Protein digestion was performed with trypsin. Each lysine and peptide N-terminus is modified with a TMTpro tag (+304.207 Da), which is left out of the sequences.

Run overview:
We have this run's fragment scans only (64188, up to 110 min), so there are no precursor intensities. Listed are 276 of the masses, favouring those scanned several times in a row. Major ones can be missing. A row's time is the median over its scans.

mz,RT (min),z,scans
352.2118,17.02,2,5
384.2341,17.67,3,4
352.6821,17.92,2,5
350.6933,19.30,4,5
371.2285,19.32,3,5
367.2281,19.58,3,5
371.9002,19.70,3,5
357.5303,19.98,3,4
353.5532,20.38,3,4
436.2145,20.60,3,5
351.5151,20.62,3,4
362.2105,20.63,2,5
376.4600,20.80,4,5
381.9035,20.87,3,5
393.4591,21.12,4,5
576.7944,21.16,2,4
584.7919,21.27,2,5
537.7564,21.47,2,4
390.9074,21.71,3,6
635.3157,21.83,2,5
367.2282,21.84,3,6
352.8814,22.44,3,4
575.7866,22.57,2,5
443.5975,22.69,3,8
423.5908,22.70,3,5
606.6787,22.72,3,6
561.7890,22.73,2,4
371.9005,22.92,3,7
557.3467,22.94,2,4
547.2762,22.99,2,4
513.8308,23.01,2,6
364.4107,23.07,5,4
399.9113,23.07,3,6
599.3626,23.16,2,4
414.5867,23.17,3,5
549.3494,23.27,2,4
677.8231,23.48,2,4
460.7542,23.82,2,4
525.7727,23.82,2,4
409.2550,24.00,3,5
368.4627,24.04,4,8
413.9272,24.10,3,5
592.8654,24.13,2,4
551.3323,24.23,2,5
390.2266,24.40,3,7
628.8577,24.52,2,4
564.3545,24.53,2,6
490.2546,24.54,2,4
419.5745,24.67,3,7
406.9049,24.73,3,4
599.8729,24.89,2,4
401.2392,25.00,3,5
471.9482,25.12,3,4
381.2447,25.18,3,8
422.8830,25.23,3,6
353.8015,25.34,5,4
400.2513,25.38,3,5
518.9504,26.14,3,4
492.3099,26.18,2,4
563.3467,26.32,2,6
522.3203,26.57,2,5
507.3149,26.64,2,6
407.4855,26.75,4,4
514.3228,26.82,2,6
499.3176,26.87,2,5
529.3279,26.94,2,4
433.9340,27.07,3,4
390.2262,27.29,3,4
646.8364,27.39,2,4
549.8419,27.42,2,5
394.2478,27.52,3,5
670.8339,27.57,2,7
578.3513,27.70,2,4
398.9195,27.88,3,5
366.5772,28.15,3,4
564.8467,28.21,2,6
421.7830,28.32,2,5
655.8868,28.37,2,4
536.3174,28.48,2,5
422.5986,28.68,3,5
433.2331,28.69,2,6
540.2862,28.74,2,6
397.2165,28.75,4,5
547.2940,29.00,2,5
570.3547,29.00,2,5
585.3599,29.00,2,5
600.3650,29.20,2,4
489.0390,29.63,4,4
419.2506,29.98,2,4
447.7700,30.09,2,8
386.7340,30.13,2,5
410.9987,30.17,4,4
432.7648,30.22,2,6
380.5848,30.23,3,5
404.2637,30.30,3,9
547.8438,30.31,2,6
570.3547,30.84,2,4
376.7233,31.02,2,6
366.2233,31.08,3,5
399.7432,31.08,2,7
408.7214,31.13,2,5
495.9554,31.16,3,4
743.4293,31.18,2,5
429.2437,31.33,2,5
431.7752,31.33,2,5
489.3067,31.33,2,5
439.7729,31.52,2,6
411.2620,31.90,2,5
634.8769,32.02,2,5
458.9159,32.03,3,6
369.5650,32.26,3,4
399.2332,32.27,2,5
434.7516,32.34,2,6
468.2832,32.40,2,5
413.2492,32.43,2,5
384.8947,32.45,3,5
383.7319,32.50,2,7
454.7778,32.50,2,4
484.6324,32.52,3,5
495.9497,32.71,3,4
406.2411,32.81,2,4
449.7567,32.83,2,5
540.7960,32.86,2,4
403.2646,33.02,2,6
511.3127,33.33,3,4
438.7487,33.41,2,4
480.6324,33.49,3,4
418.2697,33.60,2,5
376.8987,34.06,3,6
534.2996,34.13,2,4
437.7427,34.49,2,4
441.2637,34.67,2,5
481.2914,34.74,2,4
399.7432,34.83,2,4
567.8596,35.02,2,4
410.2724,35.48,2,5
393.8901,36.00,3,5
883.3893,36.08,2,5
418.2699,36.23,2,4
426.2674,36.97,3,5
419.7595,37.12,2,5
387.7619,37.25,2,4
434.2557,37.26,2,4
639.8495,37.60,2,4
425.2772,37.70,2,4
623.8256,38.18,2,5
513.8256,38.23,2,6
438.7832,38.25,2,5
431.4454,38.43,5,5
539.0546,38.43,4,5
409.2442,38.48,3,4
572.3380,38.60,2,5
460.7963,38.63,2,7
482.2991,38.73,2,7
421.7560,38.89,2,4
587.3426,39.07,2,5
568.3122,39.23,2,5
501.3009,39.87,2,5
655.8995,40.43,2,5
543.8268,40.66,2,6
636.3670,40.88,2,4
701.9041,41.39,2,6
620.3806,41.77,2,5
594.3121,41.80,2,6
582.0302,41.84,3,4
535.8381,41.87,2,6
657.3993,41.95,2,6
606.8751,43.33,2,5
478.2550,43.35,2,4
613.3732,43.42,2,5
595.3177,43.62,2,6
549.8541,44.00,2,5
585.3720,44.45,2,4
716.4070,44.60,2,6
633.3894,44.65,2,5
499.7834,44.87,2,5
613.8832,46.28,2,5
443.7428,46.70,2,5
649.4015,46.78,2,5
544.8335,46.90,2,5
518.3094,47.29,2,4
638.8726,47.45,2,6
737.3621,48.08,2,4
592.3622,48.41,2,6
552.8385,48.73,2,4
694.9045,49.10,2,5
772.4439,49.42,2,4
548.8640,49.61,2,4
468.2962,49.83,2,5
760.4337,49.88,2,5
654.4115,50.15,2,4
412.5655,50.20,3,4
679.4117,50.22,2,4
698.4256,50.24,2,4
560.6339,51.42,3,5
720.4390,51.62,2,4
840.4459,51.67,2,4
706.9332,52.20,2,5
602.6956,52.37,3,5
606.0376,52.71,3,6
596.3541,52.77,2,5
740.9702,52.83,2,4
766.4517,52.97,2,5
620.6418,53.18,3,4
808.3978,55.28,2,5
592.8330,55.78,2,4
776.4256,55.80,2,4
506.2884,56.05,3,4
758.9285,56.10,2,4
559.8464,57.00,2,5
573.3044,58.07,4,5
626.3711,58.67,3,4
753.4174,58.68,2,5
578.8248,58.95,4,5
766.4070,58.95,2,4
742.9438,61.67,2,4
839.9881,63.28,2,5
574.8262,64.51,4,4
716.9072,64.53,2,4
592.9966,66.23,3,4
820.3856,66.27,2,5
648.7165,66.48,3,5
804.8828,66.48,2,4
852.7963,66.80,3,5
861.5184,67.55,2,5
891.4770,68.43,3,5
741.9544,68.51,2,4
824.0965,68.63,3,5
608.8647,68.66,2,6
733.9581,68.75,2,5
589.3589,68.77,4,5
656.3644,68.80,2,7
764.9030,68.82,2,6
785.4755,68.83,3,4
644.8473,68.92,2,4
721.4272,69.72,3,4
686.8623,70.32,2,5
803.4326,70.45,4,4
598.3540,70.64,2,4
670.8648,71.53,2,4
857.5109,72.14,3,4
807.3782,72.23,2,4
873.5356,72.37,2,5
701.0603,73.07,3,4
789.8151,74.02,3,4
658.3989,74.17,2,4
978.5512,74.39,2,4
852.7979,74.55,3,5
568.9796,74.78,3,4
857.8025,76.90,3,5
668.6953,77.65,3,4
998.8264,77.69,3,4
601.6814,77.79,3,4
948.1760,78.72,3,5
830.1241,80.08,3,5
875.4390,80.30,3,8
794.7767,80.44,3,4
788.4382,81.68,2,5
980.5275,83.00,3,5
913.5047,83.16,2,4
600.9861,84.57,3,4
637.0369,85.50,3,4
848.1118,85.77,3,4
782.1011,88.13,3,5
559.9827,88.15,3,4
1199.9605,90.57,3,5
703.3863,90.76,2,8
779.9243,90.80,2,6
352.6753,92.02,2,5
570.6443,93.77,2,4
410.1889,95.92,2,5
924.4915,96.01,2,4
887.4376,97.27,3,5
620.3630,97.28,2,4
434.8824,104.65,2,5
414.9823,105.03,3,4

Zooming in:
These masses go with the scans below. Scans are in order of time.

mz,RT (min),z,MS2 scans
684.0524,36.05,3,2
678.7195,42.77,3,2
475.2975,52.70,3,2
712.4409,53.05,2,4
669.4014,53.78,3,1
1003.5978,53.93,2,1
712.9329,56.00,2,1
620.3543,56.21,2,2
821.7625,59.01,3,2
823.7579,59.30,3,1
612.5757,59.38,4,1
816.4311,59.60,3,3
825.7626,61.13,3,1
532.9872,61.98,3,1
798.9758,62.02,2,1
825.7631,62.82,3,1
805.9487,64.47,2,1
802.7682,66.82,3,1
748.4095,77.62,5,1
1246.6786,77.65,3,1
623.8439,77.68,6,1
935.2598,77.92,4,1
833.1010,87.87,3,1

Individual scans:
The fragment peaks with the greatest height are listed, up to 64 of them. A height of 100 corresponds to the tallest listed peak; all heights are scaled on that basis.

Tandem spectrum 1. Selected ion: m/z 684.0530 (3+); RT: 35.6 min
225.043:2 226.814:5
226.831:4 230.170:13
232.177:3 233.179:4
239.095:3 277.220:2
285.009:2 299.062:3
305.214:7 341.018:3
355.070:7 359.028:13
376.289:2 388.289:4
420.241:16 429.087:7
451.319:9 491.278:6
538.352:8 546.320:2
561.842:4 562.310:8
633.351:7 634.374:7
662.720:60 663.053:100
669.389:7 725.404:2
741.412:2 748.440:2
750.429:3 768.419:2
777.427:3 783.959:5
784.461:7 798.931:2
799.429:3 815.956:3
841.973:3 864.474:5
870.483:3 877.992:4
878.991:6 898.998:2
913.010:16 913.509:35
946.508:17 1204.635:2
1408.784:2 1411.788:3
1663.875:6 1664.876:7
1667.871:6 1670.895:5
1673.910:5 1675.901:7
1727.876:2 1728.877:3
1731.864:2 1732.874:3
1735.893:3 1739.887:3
Top hit: DAAAGKNEM(ox)SK
Confidence: 90%
Fragment ions:
* 663.053 = precursor-64(3+)+i
* 662.720 = precursor-64(3+)
* 420.241 = b1
* 451.319 = y1
* 538.352 = y2
* 562.310 = b3
* 305.214 = intact tag
* 784.461 = y10-64(2+)+i
* 633.351 = b4
* 491.278 = b2
* 783.959 = y10-64(2+)
* 864.474 = y5-64
* 561.842 = b6(2+)
* 815.956 = y10(2+)
* 750.429 = y4-64

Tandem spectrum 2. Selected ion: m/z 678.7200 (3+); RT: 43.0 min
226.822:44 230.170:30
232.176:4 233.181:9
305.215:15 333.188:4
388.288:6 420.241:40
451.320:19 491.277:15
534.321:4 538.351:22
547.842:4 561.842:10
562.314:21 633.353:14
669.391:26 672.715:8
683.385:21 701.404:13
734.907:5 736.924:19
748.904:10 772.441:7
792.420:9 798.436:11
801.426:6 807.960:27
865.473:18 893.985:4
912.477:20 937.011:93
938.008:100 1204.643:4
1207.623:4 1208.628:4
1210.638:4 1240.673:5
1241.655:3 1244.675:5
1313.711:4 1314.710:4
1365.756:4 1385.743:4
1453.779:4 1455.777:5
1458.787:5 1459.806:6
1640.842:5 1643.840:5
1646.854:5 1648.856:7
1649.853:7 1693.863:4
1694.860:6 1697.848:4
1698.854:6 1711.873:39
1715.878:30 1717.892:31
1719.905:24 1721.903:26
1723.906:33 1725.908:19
Compared with scan 1, this peptide measures about 16.00 Da lighter. The peaks in common include scan 1's b1, b2, b3, b4, b6(2+), y1 and y2. Moved by the same mass, divided by the ion's charge: that scan's y10(2+) to 807.960.
Top hit: DAAAGKNEMSK
Confidence: 99%
Fragment ions:
* 420.241 = b1
* 807.960 = y10(2+)
* 669.391 = y3
* 538.351 = y2
* 683.385 = b8(2+)
* 562.314 = b3
* 912.477 = y5
* 736.924 = y8(2+)
* 451.320 = y1
* 491.277 = b2
* 305.215 = intact tag
* 633.353 = b4
* 701.404 = y7(2+)
* 798.436 = y4
* 748.904 = b9(2+)
* 561.842 = b6(2+)
* 792.420 = b10(2+)
* 672.715 = precursor-18(3+)
* 772.441 = y9(2+)
* 1365.756 = b8
* 534.321 = a3

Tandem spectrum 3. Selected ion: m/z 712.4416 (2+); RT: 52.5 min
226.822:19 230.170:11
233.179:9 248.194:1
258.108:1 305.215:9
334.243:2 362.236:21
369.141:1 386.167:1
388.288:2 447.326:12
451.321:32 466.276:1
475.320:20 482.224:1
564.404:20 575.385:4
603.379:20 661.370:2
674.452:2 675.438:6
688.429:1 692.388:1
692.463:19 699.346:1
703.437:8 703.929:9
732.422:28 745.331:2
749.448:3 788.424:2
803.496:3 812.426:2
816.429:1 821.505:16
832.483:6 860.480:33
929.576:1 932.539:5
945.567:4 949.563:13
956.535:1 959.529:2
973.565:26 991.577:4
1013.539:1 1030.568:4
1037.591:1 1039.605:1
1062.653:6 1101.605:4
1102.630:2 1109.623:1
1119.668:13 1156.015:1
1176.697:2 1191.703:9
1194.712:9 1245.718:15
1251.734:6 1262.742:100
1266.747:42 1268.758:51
Top hit: GIQEQLK
Confidence: 99%
Fragment ions:
* 860.480 = b5
* 451.321 = y1
* 732.422 = b4
* 973.565 = b6
* 362.236 = b1
* 603.379 = b3
* 564.404 = y2
* 475.320 = b2
* 692.463 = y3
* 821.505 = y4
* 949.563 = y5
* 447.326 = a2
* 703.929 = precursor-17(2+)
* 305.215 = intact tag
* 703.437 = precursor-18(2+)
* 832.483 = a5
* 675.438 = y3-17
* 1062.653 = y6
* 932.539 = y5-17
* 575.385 = a3
* 945.567 = a6
* 803.496 = y4-18
* 674.452 = y3-18
* 334.243 = a1
* 258.108 = int QE
* 466.276 = y5-18(2+)
* 956.535 = b6-17
* 386.167 = int QEQ

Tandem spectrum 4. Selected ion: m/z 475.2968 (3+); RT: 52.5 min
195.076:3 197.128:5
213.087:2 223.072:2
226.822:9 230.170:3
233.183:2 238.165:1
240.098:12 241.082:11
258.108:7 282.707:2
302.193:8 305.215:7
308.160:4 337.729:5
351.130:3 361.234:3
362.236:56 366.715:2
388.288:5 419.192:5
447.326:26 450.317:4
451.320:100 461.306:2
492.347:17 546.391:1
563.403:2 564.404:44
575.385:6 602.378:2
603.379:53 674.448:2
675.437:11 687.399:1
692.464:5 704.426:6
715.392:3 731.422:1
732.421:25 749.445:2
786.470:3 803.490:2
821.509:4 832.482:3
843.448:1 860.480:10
Same neutral mass as scan 3, at another charge and at about the same time. Shared peaks include that scan's b1, b3, b4, b5, y1, y2, y3 and y4.
Top hit: GIQEQLK
Confidence: 99%
Fragment ions:
* 451.320 = y1
* 362.236 = b1
* 603.379 = b3
* 564.404 = y2
* 447.326 = a2
* 732.421 = b4
* 240.098 = int QE-18
* 675.437 = y3-17
* 860.480 = b5
* 305.215 = intact tag
* 258.108 = int QE
* 704.426 = a4
* 575.385 = a3
* 692.464 = y3
* 821.509 = y4
* 715.392 = b4-17
* 832.482 = a5
* 674.448 = y3-18
* 282.707 = y2(2+)
* 803.490 = y4-18
* 843.448 = b5-17
* 546.391 = y2-18

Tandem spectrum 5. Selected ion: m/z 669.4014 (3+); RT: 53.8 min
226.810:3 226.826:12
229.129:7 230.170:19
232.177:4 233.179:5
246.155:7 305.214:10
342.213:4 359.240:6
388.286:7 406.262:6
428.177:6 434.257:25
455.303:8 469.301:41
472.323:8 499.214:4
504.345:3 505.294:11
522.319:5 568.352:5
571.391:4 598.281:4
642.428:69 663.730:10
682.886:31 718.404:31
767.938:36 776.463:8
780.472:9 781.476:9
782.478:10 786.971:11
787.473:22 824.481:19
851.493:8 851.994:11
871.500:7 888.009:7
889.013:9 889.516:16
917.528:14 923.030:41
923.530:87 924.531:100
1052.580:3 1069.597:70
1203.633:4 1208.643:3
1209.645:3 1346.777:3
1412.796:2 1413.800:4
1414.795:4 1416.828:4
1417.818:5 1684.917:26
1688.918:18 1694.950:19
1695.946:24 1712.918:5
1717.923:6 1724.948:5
Top hit: EAKPTNDAVLIAR
Confidence: 99%
Fragment ions:
* 1069.597 = y10
* 642.428 = y6
* 469.301 = b3(2+)
* 767.938 = b9(2+)
* 682.886 = b7(2+)
* 718.404 = b8(2+)
* 434.257 = b1
* 824.481 = b10(2+)
* 505.294 = b2
* 786.971 = y12(2+)
* 663.730 = precursor-17(3+)
* 305.214 = intact tag
* 472.323 = y4
* 246.155 = y2
* 229.129 = y2-17
* 871.500 = y8
* 428.177 = int PTND
* 406.262 = a1
* 359.240 = y3
* 568.352 = b5(2+)
* 598.281 = int PTNDAV
* 571.391 = y5
* 499.214 = int PTNDA
* 342.213 = y3-17
* 1052.580 = y10-17
* 504.345 = int AK

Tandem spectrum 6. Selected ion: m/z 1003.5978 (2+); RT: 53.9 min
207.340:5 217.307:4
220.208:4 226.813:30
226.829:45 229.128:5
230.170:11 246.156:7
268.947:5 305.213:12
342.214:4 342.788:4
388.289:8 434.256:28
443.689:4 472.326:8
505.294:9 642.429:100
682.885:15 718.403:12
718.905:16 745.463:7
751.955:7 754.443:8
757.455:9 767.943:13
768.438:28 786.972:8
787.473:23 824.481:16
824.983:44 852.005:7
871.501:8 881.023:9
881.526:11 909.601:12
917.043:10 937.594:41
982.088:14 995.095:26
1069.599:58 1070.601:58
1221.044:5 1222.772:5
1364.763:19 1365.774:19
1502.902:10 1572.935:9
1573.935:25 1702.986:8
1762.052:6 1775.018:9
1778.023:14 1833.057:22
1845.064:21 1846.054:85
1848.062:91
The same neutral mass as scan 5, at another charge and at about the same time. The peaks in common include that scan's b9(2+), b10(2+), y2, y4, y6, y8, y10 and y12(2+).
Top hit: EAKPTNDAVLIAR
Confidence: 99%
Fragment ions:
* 642.429 = y6
* 1070.601 = y10+i
* 1069.599 = y10
* 937.594 = b3
* 434.256 = b1
* 1365.774 = b7+i
* 1364.763 = b7
* 824.481 = b10(2+)
* 718.905 = b8(2+)+i
* 682.885 = b7(2+)
* 767.943 = b9(2+)
* 305.213 = intact tag
* 909.601 = a3
* 718.403 = b8(2+)
* 881.526 = b11(2+)+i
* 1572.935 = y12
* 881.023 = b11(2+)
* 757.455 = y7
* 505.294 = b2
* 472.326 = y4
* 786.972 = y12(2+)
* 871.501 = y8
* 246.156 = y2
* 229.128 = y2-17
* 342.214 = y3-17

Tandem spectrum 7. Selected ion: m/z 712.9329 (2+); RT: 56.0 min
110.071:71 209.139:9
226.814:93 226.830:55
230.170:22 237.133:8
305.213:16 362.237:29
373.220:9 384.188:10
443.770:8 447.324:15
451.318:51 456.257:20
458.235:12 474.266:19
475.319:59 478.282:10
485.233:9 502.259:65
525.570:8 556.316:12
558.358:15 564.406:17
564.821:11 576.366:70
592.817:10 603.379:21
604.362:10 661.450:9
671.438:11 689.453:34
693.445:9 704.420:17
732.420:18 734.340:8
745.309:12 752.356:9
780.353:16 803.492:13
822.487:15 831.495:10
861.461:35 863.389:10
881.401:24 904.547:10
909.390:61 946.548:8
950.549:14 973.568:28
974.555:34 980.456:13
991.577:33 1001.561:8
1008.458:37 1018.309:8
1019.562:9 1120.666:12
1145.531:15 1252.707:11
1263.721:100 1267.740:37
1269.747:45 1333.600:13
Compared with scan 3, this peptide measures about 0.98 Da heavier. Recurring here: scan 3's b1, b2, b3, b4, y1 and y2. Shifted by that mass: scan 3's b5 to 861.461, b6 to 974.555, y3 to 693.445, y4 to 822.487, y5 to 950.549.
Top hit: GIQEQ(deam)LK
Confidence: 99%
Fragment ions:
* 475.319 = b2
* 451.318 = y1
* 861.461 = b5
* 974.555 = b6
* 362.237 = b1
* 603.379 = b3
* 732.420 = b4
* 564.406 = y2
* 704.420 = precursor-17(2+)
* 305.213 = intact tag
* 447.324 = a2
* 822.487 = y4
* 950.549 = y5
* 693.445 = y3
* 946.548 = a6

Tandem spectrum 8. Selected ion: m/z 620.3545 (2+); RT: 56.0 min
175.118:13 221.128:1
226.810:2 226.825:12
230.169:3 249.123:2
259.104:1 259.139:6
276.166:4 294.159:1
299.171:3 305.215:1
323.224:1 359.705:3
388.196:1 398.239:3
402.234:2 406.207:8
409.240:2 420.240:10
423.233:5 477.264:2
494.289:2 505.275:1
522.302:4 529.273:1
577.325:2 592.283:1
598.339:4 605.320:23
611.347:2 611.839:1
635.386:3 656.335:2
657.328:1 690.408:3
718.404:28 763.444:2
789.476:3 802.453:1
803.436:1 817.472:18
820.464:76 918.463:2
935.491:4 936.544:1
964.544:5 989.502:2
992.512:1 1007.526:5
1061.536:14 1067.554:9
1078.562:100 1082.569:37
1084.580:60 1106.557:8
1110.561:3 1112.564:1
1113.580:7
Top hit: DGQLVFTR
Confidence: 99%
Fragment ions:
* 820.464 = y7
* 718.404 = b4
* 605.320 = b3
* 817.472 = b5
* 175.118 = y1
* 420.240 = b1
* 406.207 = y3-17
* 259.139 = y2-17
* 423.233 = y3
* 964.544 = b6
* 276.166 = y2
* 522.302 = y4
* 789.476 = a5
* 690.408 = a4
* 299.171 = int GQL
* 635.386 = y5
* 398.239 = int GQLV
* 611.347 = precursor-18(2+)
* 477.264 = b2
* 249.123 = int FT
* 577.325 = a3
* 763.444 = y6
* 803.436 = y7-17
* 611.839 = precursor-17(2+)
* 221.128 = int FT-28
* 305.215 = intact tag
* 802.453 = y7-18
* 936.544 = a6
* 505.275 = y4-17

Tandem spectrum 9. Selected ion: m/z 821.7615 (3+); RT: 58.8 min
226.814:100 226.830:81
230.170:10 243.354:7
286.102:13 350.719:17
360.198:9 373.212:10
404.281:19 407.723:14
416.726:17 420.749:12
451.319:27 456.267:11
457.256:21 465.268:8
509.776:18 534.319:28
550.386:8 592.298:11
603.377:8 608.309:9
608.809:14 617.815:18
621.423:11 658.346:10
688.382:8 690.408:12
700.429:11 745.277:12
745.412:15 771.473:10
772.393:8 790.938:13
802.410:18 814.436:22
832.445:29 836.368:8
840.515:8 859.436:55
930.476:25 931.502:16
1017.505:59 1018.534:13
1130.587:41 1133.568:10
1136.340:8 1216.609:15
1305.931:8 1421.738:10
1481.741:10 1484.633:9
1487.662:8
Top hit: VNP(ox)GGSVSDTVISAGGGQSLQGR
Confidence: 40%
Fragment ions:
* 1017.505 = y11
* 859.436 = y9
* 1130.587 = y12
* 832.445 = b6
* 930.476 = y10
* 814.436 = b6-18
* 404.281 = b1
* 802.410 = y8
* 931.502 = b7
* 745.412 = b5
* 1216.609 = b10-18
* 1018.534 = b8
* 1133.568 = b9
* 360.198 = y3
* 603.377 = a3
* 688.382 = b4

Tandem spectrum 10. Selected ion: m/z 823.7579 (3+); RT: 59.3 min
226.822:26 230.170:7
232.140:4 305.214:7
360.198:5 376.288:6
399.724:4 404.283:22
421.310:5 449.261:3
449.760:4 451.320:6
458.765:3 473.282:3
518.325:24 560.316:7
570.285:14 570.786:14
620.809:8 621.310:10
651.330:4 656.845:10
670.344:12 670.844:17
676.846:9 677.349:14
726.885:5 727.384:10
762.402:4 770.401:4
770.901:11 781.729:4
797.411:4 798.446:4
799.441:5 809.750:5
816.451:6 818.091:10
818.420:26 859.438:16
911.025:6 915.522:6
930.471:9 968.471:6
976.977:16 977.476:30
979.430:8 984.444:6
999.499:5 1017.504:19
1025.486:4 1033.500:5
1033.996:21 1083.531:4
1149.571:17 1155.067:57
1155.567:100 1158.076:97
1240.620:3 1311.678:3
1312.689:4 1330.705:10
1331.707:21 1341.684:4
Top hit: VNPGGSVSDTVISAGGGQSLQGR with a sodium ion in place of a proton (+21.982 Da); the site is not settled
Confidence: 90%
Fragment ions:
* 818.420 = precursor-17(3+)+i
* 518.325 = b2
* 404.283 = b1
* 1017.504 = y11
* 859.438 = y9
* 727.384 = y7-18
* 1330.705 = y14
* 656.845 = y14-18(2+)
* 818.091 = precursor-17(3+)
* 930.471 = y10
* 560.316 = y5
* 305.214 = intact tag
* 816.451 = b6
* 376.288 = a1
* 915.522 = b7
* 1033.500 = y22(2+)
* 360.198 = y3
* 999.499 = y11-18
* 1312.689 = y14-18
* 798.446 = b6-18
* 232.140 = y2
* 473.282 = y4
* 1240.620 = b10

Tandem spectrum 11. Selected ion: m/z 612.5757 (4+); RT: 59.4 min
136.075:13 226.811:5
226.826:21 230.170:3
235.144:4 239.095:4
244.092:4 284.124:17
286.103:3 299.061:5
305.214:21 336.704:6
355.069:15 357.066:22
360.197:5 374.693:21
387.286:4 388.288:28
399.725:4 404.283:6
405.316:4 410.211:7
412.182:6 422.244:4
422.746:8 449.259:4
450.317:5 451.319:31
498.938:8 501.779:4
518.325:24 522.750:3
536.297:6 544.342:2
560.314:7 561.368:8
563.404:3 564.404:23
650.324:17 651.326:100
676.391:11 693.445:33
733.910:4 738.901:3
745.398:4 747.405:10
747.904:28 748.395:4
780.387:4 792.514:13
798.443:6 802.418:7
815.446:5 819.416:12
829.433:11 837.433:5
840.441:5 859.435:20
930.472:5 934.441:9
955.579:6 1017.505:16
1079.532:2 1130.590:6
Compared with scan 10, the neutral mass is about 21.98 Da lighter. The peaks in common include scan 10's b1, b2, y3, y5, y9, y10 and y11.
Top hit: VNPGGSVSDTVISAGGGQSLQGR
Confidence: 90%
Fragment ions:
* 518.325 = b2
* 305.214 = intact tag
* 859.435 = y9
* 1017.505 = y11
* 802.418 = y8
* 560.314 = y5
* 404.283 = b1
* 1130.590 = y12
* 798.443 = b6-18
* 930.472 = y10
* 360.197 = y3
* 745.398 = y7
Probably co-isolated: SSGDPADQKYVELK, charge 4, m/z 613.10; its peaks: y1 451.319, b3 536.297, y2 564.404, b4 651.326, y3 693.445, y4 792.514, b6 819.416, b7 934.441, y5 955.579

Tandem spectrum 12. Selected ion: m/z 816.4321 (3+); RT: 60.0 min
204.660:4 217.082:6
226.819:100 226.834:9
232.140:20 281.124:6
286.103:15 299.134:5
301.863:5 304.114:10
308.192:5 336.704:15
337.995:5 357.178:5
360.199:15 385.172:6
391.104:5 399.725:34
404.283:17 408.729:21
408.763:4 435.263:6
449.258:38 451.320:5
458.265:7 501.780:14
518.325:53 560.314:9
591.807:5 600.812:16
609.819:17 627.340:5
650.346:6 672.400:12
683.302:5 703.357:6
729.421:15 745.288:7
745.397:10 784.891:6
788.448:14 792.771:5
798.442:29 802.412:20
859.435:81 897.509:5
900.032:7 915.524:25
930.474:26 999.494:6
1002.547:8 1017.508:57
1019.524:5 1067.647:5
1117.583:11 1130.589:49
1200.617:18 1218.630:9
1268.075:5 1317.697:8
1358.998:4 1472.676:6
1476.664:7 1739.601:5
Same neutral mass as scan 11, in a different charge state. Recurring here: that scan's y3, y5, y7, y8, y9, y10, y11 and y12.
Top hit: VNPGGSVSDTVISAGGGQSLQGR
Confidence: 99%
Fragment ions:
* 859.435 = y9
* 1017.508 = y11
* 518.325 = b2
* 1130.589 = y12
* 798.442 = b6-18
* 930.474 = y10
* 915.524 = b7
* 232.140 = y2
* 802.412 = y8
* 1200.617 = b10-18
* 404.283 = b1
* 286.103 = int SDT-18
* 360.199 = y3
* 729.421 = b5
* 672.400 = b4
* 1117.583 = b9
* 745.397 = y7
* 304.114 = int SDT
* 560.314 = y5
* 1218.630 = b10
* 1317.697 = b11
* 1002.547 = b8
* 217.082 = int DT
* 999.494 = y11-18
* 897.509 = b7-18
* 299.134 = int PGGS

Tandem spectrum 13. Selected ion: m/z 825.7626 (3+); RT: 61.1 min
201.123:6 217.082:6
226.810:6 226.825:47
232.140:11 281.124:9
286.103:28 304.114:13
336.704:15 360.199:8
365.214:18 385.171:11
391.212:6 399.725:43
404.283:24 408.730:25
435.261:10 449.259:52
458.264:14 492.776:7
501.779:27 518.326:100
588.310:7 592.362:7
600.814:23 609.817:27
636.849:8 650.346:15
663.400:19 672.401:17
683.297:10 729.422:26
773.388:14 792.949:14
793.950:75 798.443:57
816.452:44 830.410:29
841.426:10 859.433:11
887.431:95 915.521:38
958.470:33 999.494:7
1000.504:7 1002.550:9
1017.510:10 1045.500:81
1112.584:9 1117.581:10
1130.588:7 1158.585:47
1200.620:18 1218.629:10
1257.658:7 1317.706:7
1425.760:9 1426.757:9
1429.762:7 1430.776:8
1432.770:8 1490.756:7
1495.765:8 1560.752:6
Relative to scan 12, the neutral mass is about 27.99 Da heavier. Recurring here: scan 12's b5, b7, b8, b9, b10, b11, y2 and y3. Shifted by that mass: that scan's y5 to 588.310, y7 to 773.388, y8 to 830.410, y9 to 887.431, y10 to 958.470.
Top hit: VNPGGSVSDTVISAGGGQS(fo)LQGR
Confidence: 85%
Fragment ions:
* 518.326 = b2
* 887.431 = y9
* 1045.500 = y11
* 798.443 = b6-18
* 1158.585 = y12
* 816.452 = b6
* 915.521 = b7
* 958.470 = y10
* 830.410 = y8
* 286.103 = int SDT-18
* 729.422 = b5
* 404.283 = b1
* 1200.620 = b10-18
* 672.401 = b4
* 773.388 = y7
* 304.114 = int SDT
* 232.140 = y2
* 1218.629 = b10
* 1117.581 = b9
* 1002.550 = b8
* 360.199 = y3
* 1430.776 = b12
* 588.310 = y5
* 1317.706 = b11
* 1257.658 = y13
* 1560.752 = y16
* 217.082 = int DT
* 201.123 = int TV

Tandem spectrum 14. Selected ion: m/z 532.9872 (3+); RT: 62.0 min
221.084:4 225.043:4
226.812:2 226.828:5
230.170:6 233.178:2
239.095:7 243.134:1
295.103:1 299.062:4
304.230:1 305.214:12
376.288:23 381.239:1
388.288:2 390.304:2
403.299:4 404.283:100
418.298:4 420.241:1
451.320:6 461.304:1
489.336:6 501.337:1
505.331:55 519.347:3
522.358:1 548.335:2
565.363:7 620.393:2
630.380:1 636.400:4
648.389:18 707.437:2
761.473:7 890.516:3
Top hit: ITELEAANK
Confidence: 99%
Fragment ions:
* 648.389 = b3
* 305.214 = intact tag
* 565.363 = y2
* 761.473 = b4
* 451.320 = y1
* 418.298 = b1
* 636.400 = y3
* 890.516 = b5
* 519.347 = b2
* 620.393 = a3
* 390.304 = a1
* 548.335 = y2-17
* 707.437 = y4
* 501.337 = b2-18
* 630.380 = b3-18

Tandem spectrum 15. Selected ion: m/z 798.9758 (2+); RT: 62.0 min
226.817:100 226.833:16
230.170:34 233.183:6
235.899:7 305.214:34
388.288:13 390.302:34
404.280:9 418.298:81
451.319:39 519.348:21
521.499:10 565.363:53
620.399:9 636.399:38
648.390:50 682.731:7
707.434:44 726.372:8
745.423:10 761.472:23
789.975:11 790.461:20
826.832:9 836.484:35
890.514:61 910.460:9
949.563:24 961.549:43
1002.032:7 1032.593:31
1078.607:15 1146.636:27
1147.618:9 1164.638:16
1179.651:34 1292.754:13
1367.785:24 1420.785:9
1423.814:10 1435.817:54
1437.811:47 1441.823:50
Same neutral mass as scan 14, in a different charge state and at about the same time. The peaks in common include that scan's b2, b3, b4, b5, y1, y2, y3 and y4.
Top hit: ITELEAANK
Confidence: 99%
Fragment ions:
* 418.298 = b1
* 890.514 = b5
* 565.363 = y2
* 648.390 = b3
* 707.434 = y4
* 961.549 = b6
* 451.319 = y1
* 636.399 = y3
* 836.484 = y5
* 1179.651 = y8
* 390.302 = a1
* 305.214 = intact tag
* 1032.593 = b7
* 1146.636 = b8
* 949.563 = y6
* 761.472 = b4
* 519.348 = b2
* 790.461 = precursor-17(2+)
* 1078.607 = y7
* 789.975 = precursor-18(2+)
* 620.399 = a3

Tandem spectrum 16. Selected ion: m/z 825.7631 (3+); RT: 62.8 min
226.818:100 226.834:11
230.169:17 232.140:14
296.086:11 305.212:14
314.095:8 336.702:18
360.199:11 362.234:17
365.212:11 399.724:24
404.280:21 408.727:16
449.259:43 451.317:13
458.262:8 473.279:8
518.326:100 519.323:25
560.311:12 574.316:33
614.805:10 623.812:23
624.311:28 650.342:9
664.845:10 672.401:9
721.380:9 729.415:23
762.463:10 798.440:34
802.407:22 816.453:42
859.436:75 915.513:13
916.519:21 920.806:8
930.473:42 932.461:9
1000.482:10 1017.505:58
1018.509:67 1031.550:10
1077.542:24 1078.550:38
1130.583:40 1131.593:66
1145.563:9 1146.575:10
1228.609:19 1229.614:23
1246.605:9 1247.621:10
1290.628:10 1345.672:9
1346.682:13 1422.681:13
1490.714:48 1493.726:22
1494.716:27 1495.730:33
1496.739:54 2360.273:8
The same precursor as scan 13, but 2 min later. A modification may sit on another residue here, which would move the fragments between the two sites. The peaks in common include that scan's b1, b2, b4, b5, b6, b7, y2 and y3.
Top hit: VNPGGSVS(fo)DTVISAGGGQSLQGR
Confidence: 85%
Fragment ions:
* 518.326 = b2
* 859.436 = y9
* 1018.509 = y11+i
* 1017.505 = y11
* 816.453 = b6
* 930.473 = y10
* 1130.583 = y12
* 798.440 = b6-18
* 729.415 = b5
* 1229.614 = b10-17
* 802.407 = y8
* 404.280 = b1
* 1228.609 = b10-18
* 232.140 = y2
* 305.212 = intact tag
* 915.513 = b7
* 1346.682 = b11+i
* 560.311 = y5
* 360.199 = y3
* 1146.575 = b9+i
* 1000.482 = y11-17
* 1345.672 = b11
* 1246.605 = b10
* 672.401 = b4
* 1145.563 = b9
* 473.279 = y4

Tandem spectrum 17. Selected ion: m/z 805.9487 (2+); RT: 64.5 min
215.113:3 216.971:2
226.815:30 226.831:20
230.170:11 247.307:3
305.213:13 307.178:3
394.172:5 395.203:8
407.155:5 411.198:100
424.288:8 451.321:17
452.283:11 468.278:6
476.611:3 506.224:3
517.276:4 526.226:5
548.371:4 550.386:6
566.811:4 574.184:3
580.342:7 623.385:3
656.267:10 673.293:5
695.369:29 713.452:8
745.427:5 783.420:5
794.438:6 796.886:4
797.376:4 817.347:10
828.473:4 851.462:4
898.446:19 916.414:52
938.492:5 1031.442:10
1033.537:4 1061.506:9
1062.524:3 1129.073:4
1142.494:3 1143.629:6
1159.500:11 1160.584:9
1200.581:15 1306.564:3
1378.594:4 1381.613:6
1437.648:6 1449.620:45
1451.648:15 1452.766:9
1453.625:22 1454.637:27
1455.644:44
Top hit: YSVEDYVK
Confidence: 90%
Fragment ions:
* 898.446 = b5
* 451.321 = y1
* 305.213 = intact tag
* 1061.506 = b6
* 1160.584 = b7
* 713.452 = y3
* 468.278 = b1
* 550.386 = y2
* 1143.629 = y7
* 783.420 = b4
* 828.473 = y4

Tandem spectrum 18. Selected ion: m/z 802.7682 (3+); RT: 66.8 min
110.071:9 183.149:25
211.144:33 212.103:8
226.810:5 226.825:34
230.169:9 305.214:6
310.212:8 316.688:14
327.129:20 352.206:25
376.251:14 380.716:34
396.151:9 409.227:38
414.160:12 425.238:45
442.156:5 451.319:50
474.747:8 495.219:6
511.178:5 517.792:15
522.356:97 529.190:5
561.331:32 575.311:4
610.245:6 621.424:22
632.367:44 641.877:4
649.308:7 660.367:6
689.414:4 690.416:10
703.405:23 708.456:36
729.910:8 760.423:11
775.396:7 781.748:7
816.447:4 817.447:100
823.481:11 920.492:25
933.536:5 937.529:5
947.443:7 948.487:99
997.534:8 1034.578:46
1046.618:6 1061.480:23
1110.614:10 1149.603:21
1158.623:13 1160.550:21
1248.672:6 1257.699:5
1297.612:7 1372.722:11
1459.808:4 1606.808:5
Top hit: AGGAAAGGMPLVDPNDSVAK
Confidence: 99%
Fragment ions:
* 817.447 = b8
* 948.487 = b9
* 522.356 = y2
* 451.319 = y1
* 1034.578 = y7
* 425.238 = int PLVD
* 632.367 = b5
* 708.456 = y4
* 211.144 = int PL
* 561.331 = b4
* 920.492 = y6-17
* 183.149 = int PL-28
* 703.405 = b6
* 621.424 = y3
* 1149.603 = y8
* 327.129 = int DPN
* 517.792 = y7(2+)
* 376.251 = b1
* 1158.623 = b11
* 414.160 = int PNDS
* 1372.722 = b13
* 760.423 = b7
* 823.481 = y5
* 729.910 = y11(2+)
* 310.212 = int PLV
* 212.103 = int PN
* 305.214 = intact tag
* 1248.672 = y9
* 1257.699 = b12
* 937.529 = y6
* 442.156 = int DPND
* 575.311 = y8(2+)

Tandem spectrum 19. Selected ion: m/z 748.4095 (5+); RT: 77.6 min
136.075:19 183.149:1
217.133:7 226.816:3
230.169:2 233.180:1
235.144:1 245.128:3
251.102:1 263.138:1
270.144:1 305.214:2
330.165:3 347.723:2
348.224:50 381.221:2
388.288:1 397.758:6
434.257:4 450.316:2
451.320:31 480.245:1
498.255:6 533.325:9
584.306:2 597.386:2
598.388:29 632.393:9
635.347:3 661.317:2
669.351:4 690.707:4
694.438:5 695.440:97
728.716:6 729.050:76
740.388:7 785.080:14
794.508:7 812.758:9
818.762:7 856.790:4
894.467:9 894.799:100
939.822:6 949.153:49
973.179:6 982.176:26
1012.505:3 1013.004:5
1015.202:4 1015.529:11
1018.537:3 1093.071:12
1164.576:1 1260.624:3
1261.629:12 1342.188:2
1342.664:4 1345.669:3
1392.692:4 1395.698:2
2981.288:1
Top hit: EVVEQEYRDQGKDPATLDYVVPFK
Confidence: 99%
Fragment ions:
* 894.799 = b18(3+)
* 695.440 = y3
* 729.050 = b13(3+)
* 348.224 = y3(2+)
* 949.153 = b19(3+)
* 451.320 = y1
* 598.388 = y2
* 982.176 = b20(3+)
* 136.075 = Y immonium
* 785.080 = b15(3+)
* 1093.071 = b13(2+)
* 1015.529 = b21(3+)+i
* 632.393 = b3
* 533.325 = b2
* 818.762 = b16(3+)
* 217.133 = int PF-28
* 794.508 = y4
* 397.758 = y4(2+)
* 498.255 = int PATLD
* 690.707 = b12(3+)
* 669.351 = b8(2+)
* 1015.202 = b21(3+)
* 434.257 = b1
* 1018.537 = b6
* 330.165 = int TLD
* 245.128 = int PF
* 305.214 = intact tag
* 661.317 = int PATLDY
* 263.138 = int YV
* 235.144 = int YV-28
* 270.144 = int PAT
* 1164.576 = b7-17

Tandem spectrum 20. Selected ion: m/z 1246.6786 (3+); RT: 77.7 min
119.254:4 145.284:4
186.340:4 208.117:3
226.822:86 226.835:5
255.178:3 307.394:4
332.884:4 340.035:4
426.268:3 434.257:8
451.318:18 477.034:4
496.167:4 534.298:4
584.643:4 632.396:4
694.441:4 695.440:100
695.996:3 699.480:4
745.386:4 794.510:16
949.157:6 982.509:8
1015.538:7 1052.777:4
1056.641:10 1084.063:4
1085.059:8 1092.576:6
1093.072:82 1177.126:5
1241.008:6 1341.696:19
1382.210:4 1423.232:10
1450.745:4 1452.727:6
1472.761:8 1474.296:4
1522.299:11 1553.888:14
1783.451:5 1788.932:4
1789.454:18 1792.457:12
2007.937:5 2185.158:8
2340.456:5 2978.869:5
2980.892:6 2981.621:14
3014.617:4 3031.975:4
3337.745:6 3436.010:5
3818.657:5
Same neutral mass as scan 19, in a different charge state and at about the same time. Shared peaks include that scan's b1, b3, b13(2+), y1, y3 and y4.
Top hit: EVVEQEYRDQGKDPATLDYVVPFK
Confidence: 90%
Fragment ions:
* 695.440 = y3
* 1093.072 = b13(2+)
* 1341.696 = b18(2+)
* 451.318 = y1
* 794.510 = y4
* 1553.888 = y11
* 1522.299 = b21(2+)
* 1423.232 = b19(2+)
* 1056.641 = y6
* 1472.761 = b20(2+)
* 434.257 = b1
* 1452.727 = b9
* 1241.008 = precursor-17(3+)
* 1177.126 = b15(2+)
* 632.396 = b3
* 1084.063 = b13-18(2+)

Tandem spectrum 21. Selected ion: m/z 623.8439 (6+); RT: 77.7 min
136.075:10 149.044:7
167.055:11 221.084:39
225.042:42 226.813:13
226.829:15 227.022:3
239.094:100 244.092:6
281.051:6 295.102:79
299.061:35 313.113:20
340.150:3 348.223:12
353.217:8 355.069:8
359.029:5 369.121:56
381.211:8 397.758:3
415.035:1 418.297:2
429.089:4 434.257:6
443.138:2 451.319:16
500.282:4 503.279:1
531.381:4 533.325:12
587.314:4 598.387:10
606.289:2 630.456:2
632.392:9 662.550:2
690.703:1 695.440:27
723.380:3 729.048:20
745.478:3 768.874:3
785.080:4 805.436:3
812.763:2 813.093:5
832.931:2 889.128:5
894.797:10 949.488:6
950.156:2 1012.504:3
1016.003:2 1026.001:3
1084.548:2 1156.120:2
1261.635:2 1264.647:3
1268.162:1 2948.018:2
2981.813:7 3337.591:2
The same neutral mass as scan 20, at another charge and at about the same time. The peaks in common include that scan's b1, b3, y1 and y3.
Top hit: EVVEQEYRDQGKDPATLDYVVPFK
Confidence: 90%
Fragment ions:
* 695.440 = y3
* 729.048 = b13(3+)
* 451.319 = y1
* 348.223 = y3(2+)
* 533.325 = b2
* 598.387 = y2
* 136.075 = Y immonium
* 894.797 = b18(3+)
* 632.392 = b3
* 434.257 = b1
* 785.080 = b15(3+)
* 397.758 = y4(2+)
* 1084.548 = b13-17(2+)
* 690.703 = b12(3+)

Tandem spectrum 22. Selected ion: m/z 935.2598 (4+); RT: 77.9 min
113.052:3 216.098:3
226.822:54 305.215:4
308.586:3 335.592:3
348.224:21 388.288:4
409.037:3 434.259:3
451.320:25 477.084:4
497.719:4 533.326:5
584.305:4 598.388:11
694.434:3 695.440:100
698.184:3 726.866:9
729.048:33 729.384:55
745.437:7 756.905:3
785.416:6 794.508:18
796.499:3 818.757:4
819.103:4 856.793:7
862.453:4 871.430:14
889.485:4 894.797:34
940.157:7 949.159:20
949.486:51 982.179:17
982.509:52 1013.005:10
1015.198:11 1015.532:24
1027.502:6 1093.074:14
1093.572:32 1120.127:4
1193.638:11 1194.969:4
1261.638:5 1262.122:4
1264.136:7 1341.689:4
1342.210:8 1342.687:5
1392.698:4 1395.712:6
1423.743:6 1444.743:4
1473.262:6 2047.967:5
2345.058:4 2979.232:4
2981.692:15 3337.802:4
The same neutral mass as scan 19, in a different charge state and at about the same time. Recurring here: scan 19's b19(3+), b20(3+), b21(3+), y1, y2, y3, y3(2+) and y4.
Top hit: EVVEQEYRDQGKDPATLDYVVPFK
Confidence: 99%
Fragment ions:
* 695.440 = y3
* 729.384 = b13(3+)+i
* 982.509 = b20(3+)+i
* 949.486 = b19(3+)+i
* 894.797 = b18(3+)
* 729.048 = b13(3+)
* 1093.572 = b13(2+)+i
* 451.320 = y1
* 1015.532 = b21(3+)+i
* 348.224 = y3(2+)
* 949.159 = b19(3+)
* 794.508 = y4
* 982.179 = b20(3+)
* 1093.074 = b13(2+)
* 1015.198 = b21(3+)
* 598.388 = y2
* 726.866 = b9(2+)
* 533.326 = b2
* 1341.689 = b18(2+)
* 818.757 = b16(3+)
* 305.215 = intact tag
* 889.485 = b5
* 434.259 = b1

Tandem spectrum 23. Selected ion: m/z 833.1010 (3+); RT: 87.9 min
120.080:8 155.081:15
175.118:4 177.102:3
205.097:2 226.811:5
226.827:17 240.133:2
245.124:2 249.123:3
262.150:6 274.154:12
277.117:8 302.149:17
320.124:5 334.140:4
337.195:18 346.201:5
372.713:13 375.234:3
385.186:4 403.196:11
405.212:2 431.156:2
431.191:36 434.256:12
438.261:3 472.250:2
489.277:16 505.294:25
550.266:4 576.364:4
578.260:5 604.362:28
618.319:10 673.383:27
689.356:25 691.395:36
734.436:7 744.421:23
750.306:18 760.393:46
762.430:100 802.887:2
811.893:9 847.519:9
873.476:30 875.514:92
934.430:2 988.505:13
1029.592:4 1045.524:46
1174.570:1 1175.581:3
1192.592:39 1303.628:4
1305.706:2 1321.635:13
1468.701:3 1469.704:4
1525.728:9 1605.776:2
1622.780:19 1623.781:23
Top hit: EAVSALPGFEFGDIAAENLSR
Confidence: 99%
Fragment ions:
* 762.430 = b5
* 875.514 = b6
* 760.393 = y7
* 1045.524 = y10
* 1192.592 = y11
* 691.395 = b4
* 431.191 = int PGFE
* 873.476 = y8
* 604.362 = b3
* 673.383 = b4-18
* 689.356 = y6
* 505.294 = b2
* 744.421 = b5-18
* 1623.781 = y15+i
* 1622.780 = y15
* 302.149 = int PGF
* 489.277 = y4
* 155.081 = int PG
* 988.505 = y9
* 1321.635 = y12
* 434.256 = b1
* 618.319 = y5
* 1525.728 = y14
* 811.893 = y15(2+)
* 847.519 = a6
* 120.080 = F immonium
* 277.117 = int FE
* 734.436 = a5
* 262.150 = y2
* 578.260 = int PGFEF
* 320.124 = int FGD
* 1029.592 = b8
* 175.118 = y1
* 576.364 = a3
* 334.140 = int GFE
* 1469.704 = y13+i
* 1303.628 = y12-18
* 1468.701 = y13
* 375.234 = y3
* 177.102 = int GF-28
* 249.123 = int FE-28
* 802.887 = y15-18(2+)
* 472.250 = y4-17
* 1305.706 = b10
* 245.124 = y2-17
* 205.097 = int GF

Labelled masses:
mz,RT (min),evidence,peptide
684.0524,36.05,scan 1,DAAAGKNEM(ox)SK
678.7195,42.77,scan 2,DAAAGKNEMSK
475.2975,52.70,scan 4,GIQEQLK
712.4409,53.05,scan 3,GIQEQLK
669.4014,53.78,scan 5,EAKPTNDAVLIAR
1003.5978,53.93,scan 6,EAKPTNDAVLIAR
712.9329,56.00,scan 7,GIQEQ(deam)LK
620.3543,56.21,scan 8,DGQLVFTR
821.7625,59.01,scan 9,VNP(ox)GGSVSDTVISAGGGQSLQGR (only a guess)
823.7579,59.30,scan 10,"VNPGGSVSDTVISAGGGQSLQGR, carrying a sodium ion in place of a proton (+21.982 Da) at an undetermined site"
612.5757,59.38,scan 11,VNPGGSVSDTVISAGGGQSLQGR
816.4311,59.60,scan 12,VNPGGSVSDTVISAGGGQSLQGR
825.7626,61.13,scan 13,VNPGGSVSDTVISAGGGQS(fo)LQGR
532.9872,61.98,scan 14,ITELEAANK
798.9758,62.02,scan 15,ITELEAANK
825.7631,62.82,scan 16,VNPGGSVS(fo)DTVISAGGGQSLQGR
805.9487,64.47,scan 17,YSVEDYVK
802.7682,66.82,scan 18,AGGAAAGGMPLVDPNDSVAK
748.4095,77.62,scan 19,EVVEQEYRDQGKDPATLDYVVPFK
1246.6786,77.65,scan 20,EVVEQEYRDQGKDPATLDYVVPFK
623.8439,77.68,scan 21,EVVEQEYRDQGKDPATLDYVVPFK
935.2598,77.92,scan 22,EVVEQEYRDQGKDPATLDYVVPFK
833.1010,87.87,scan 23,EAVSALPGFEFGDIAAENLSR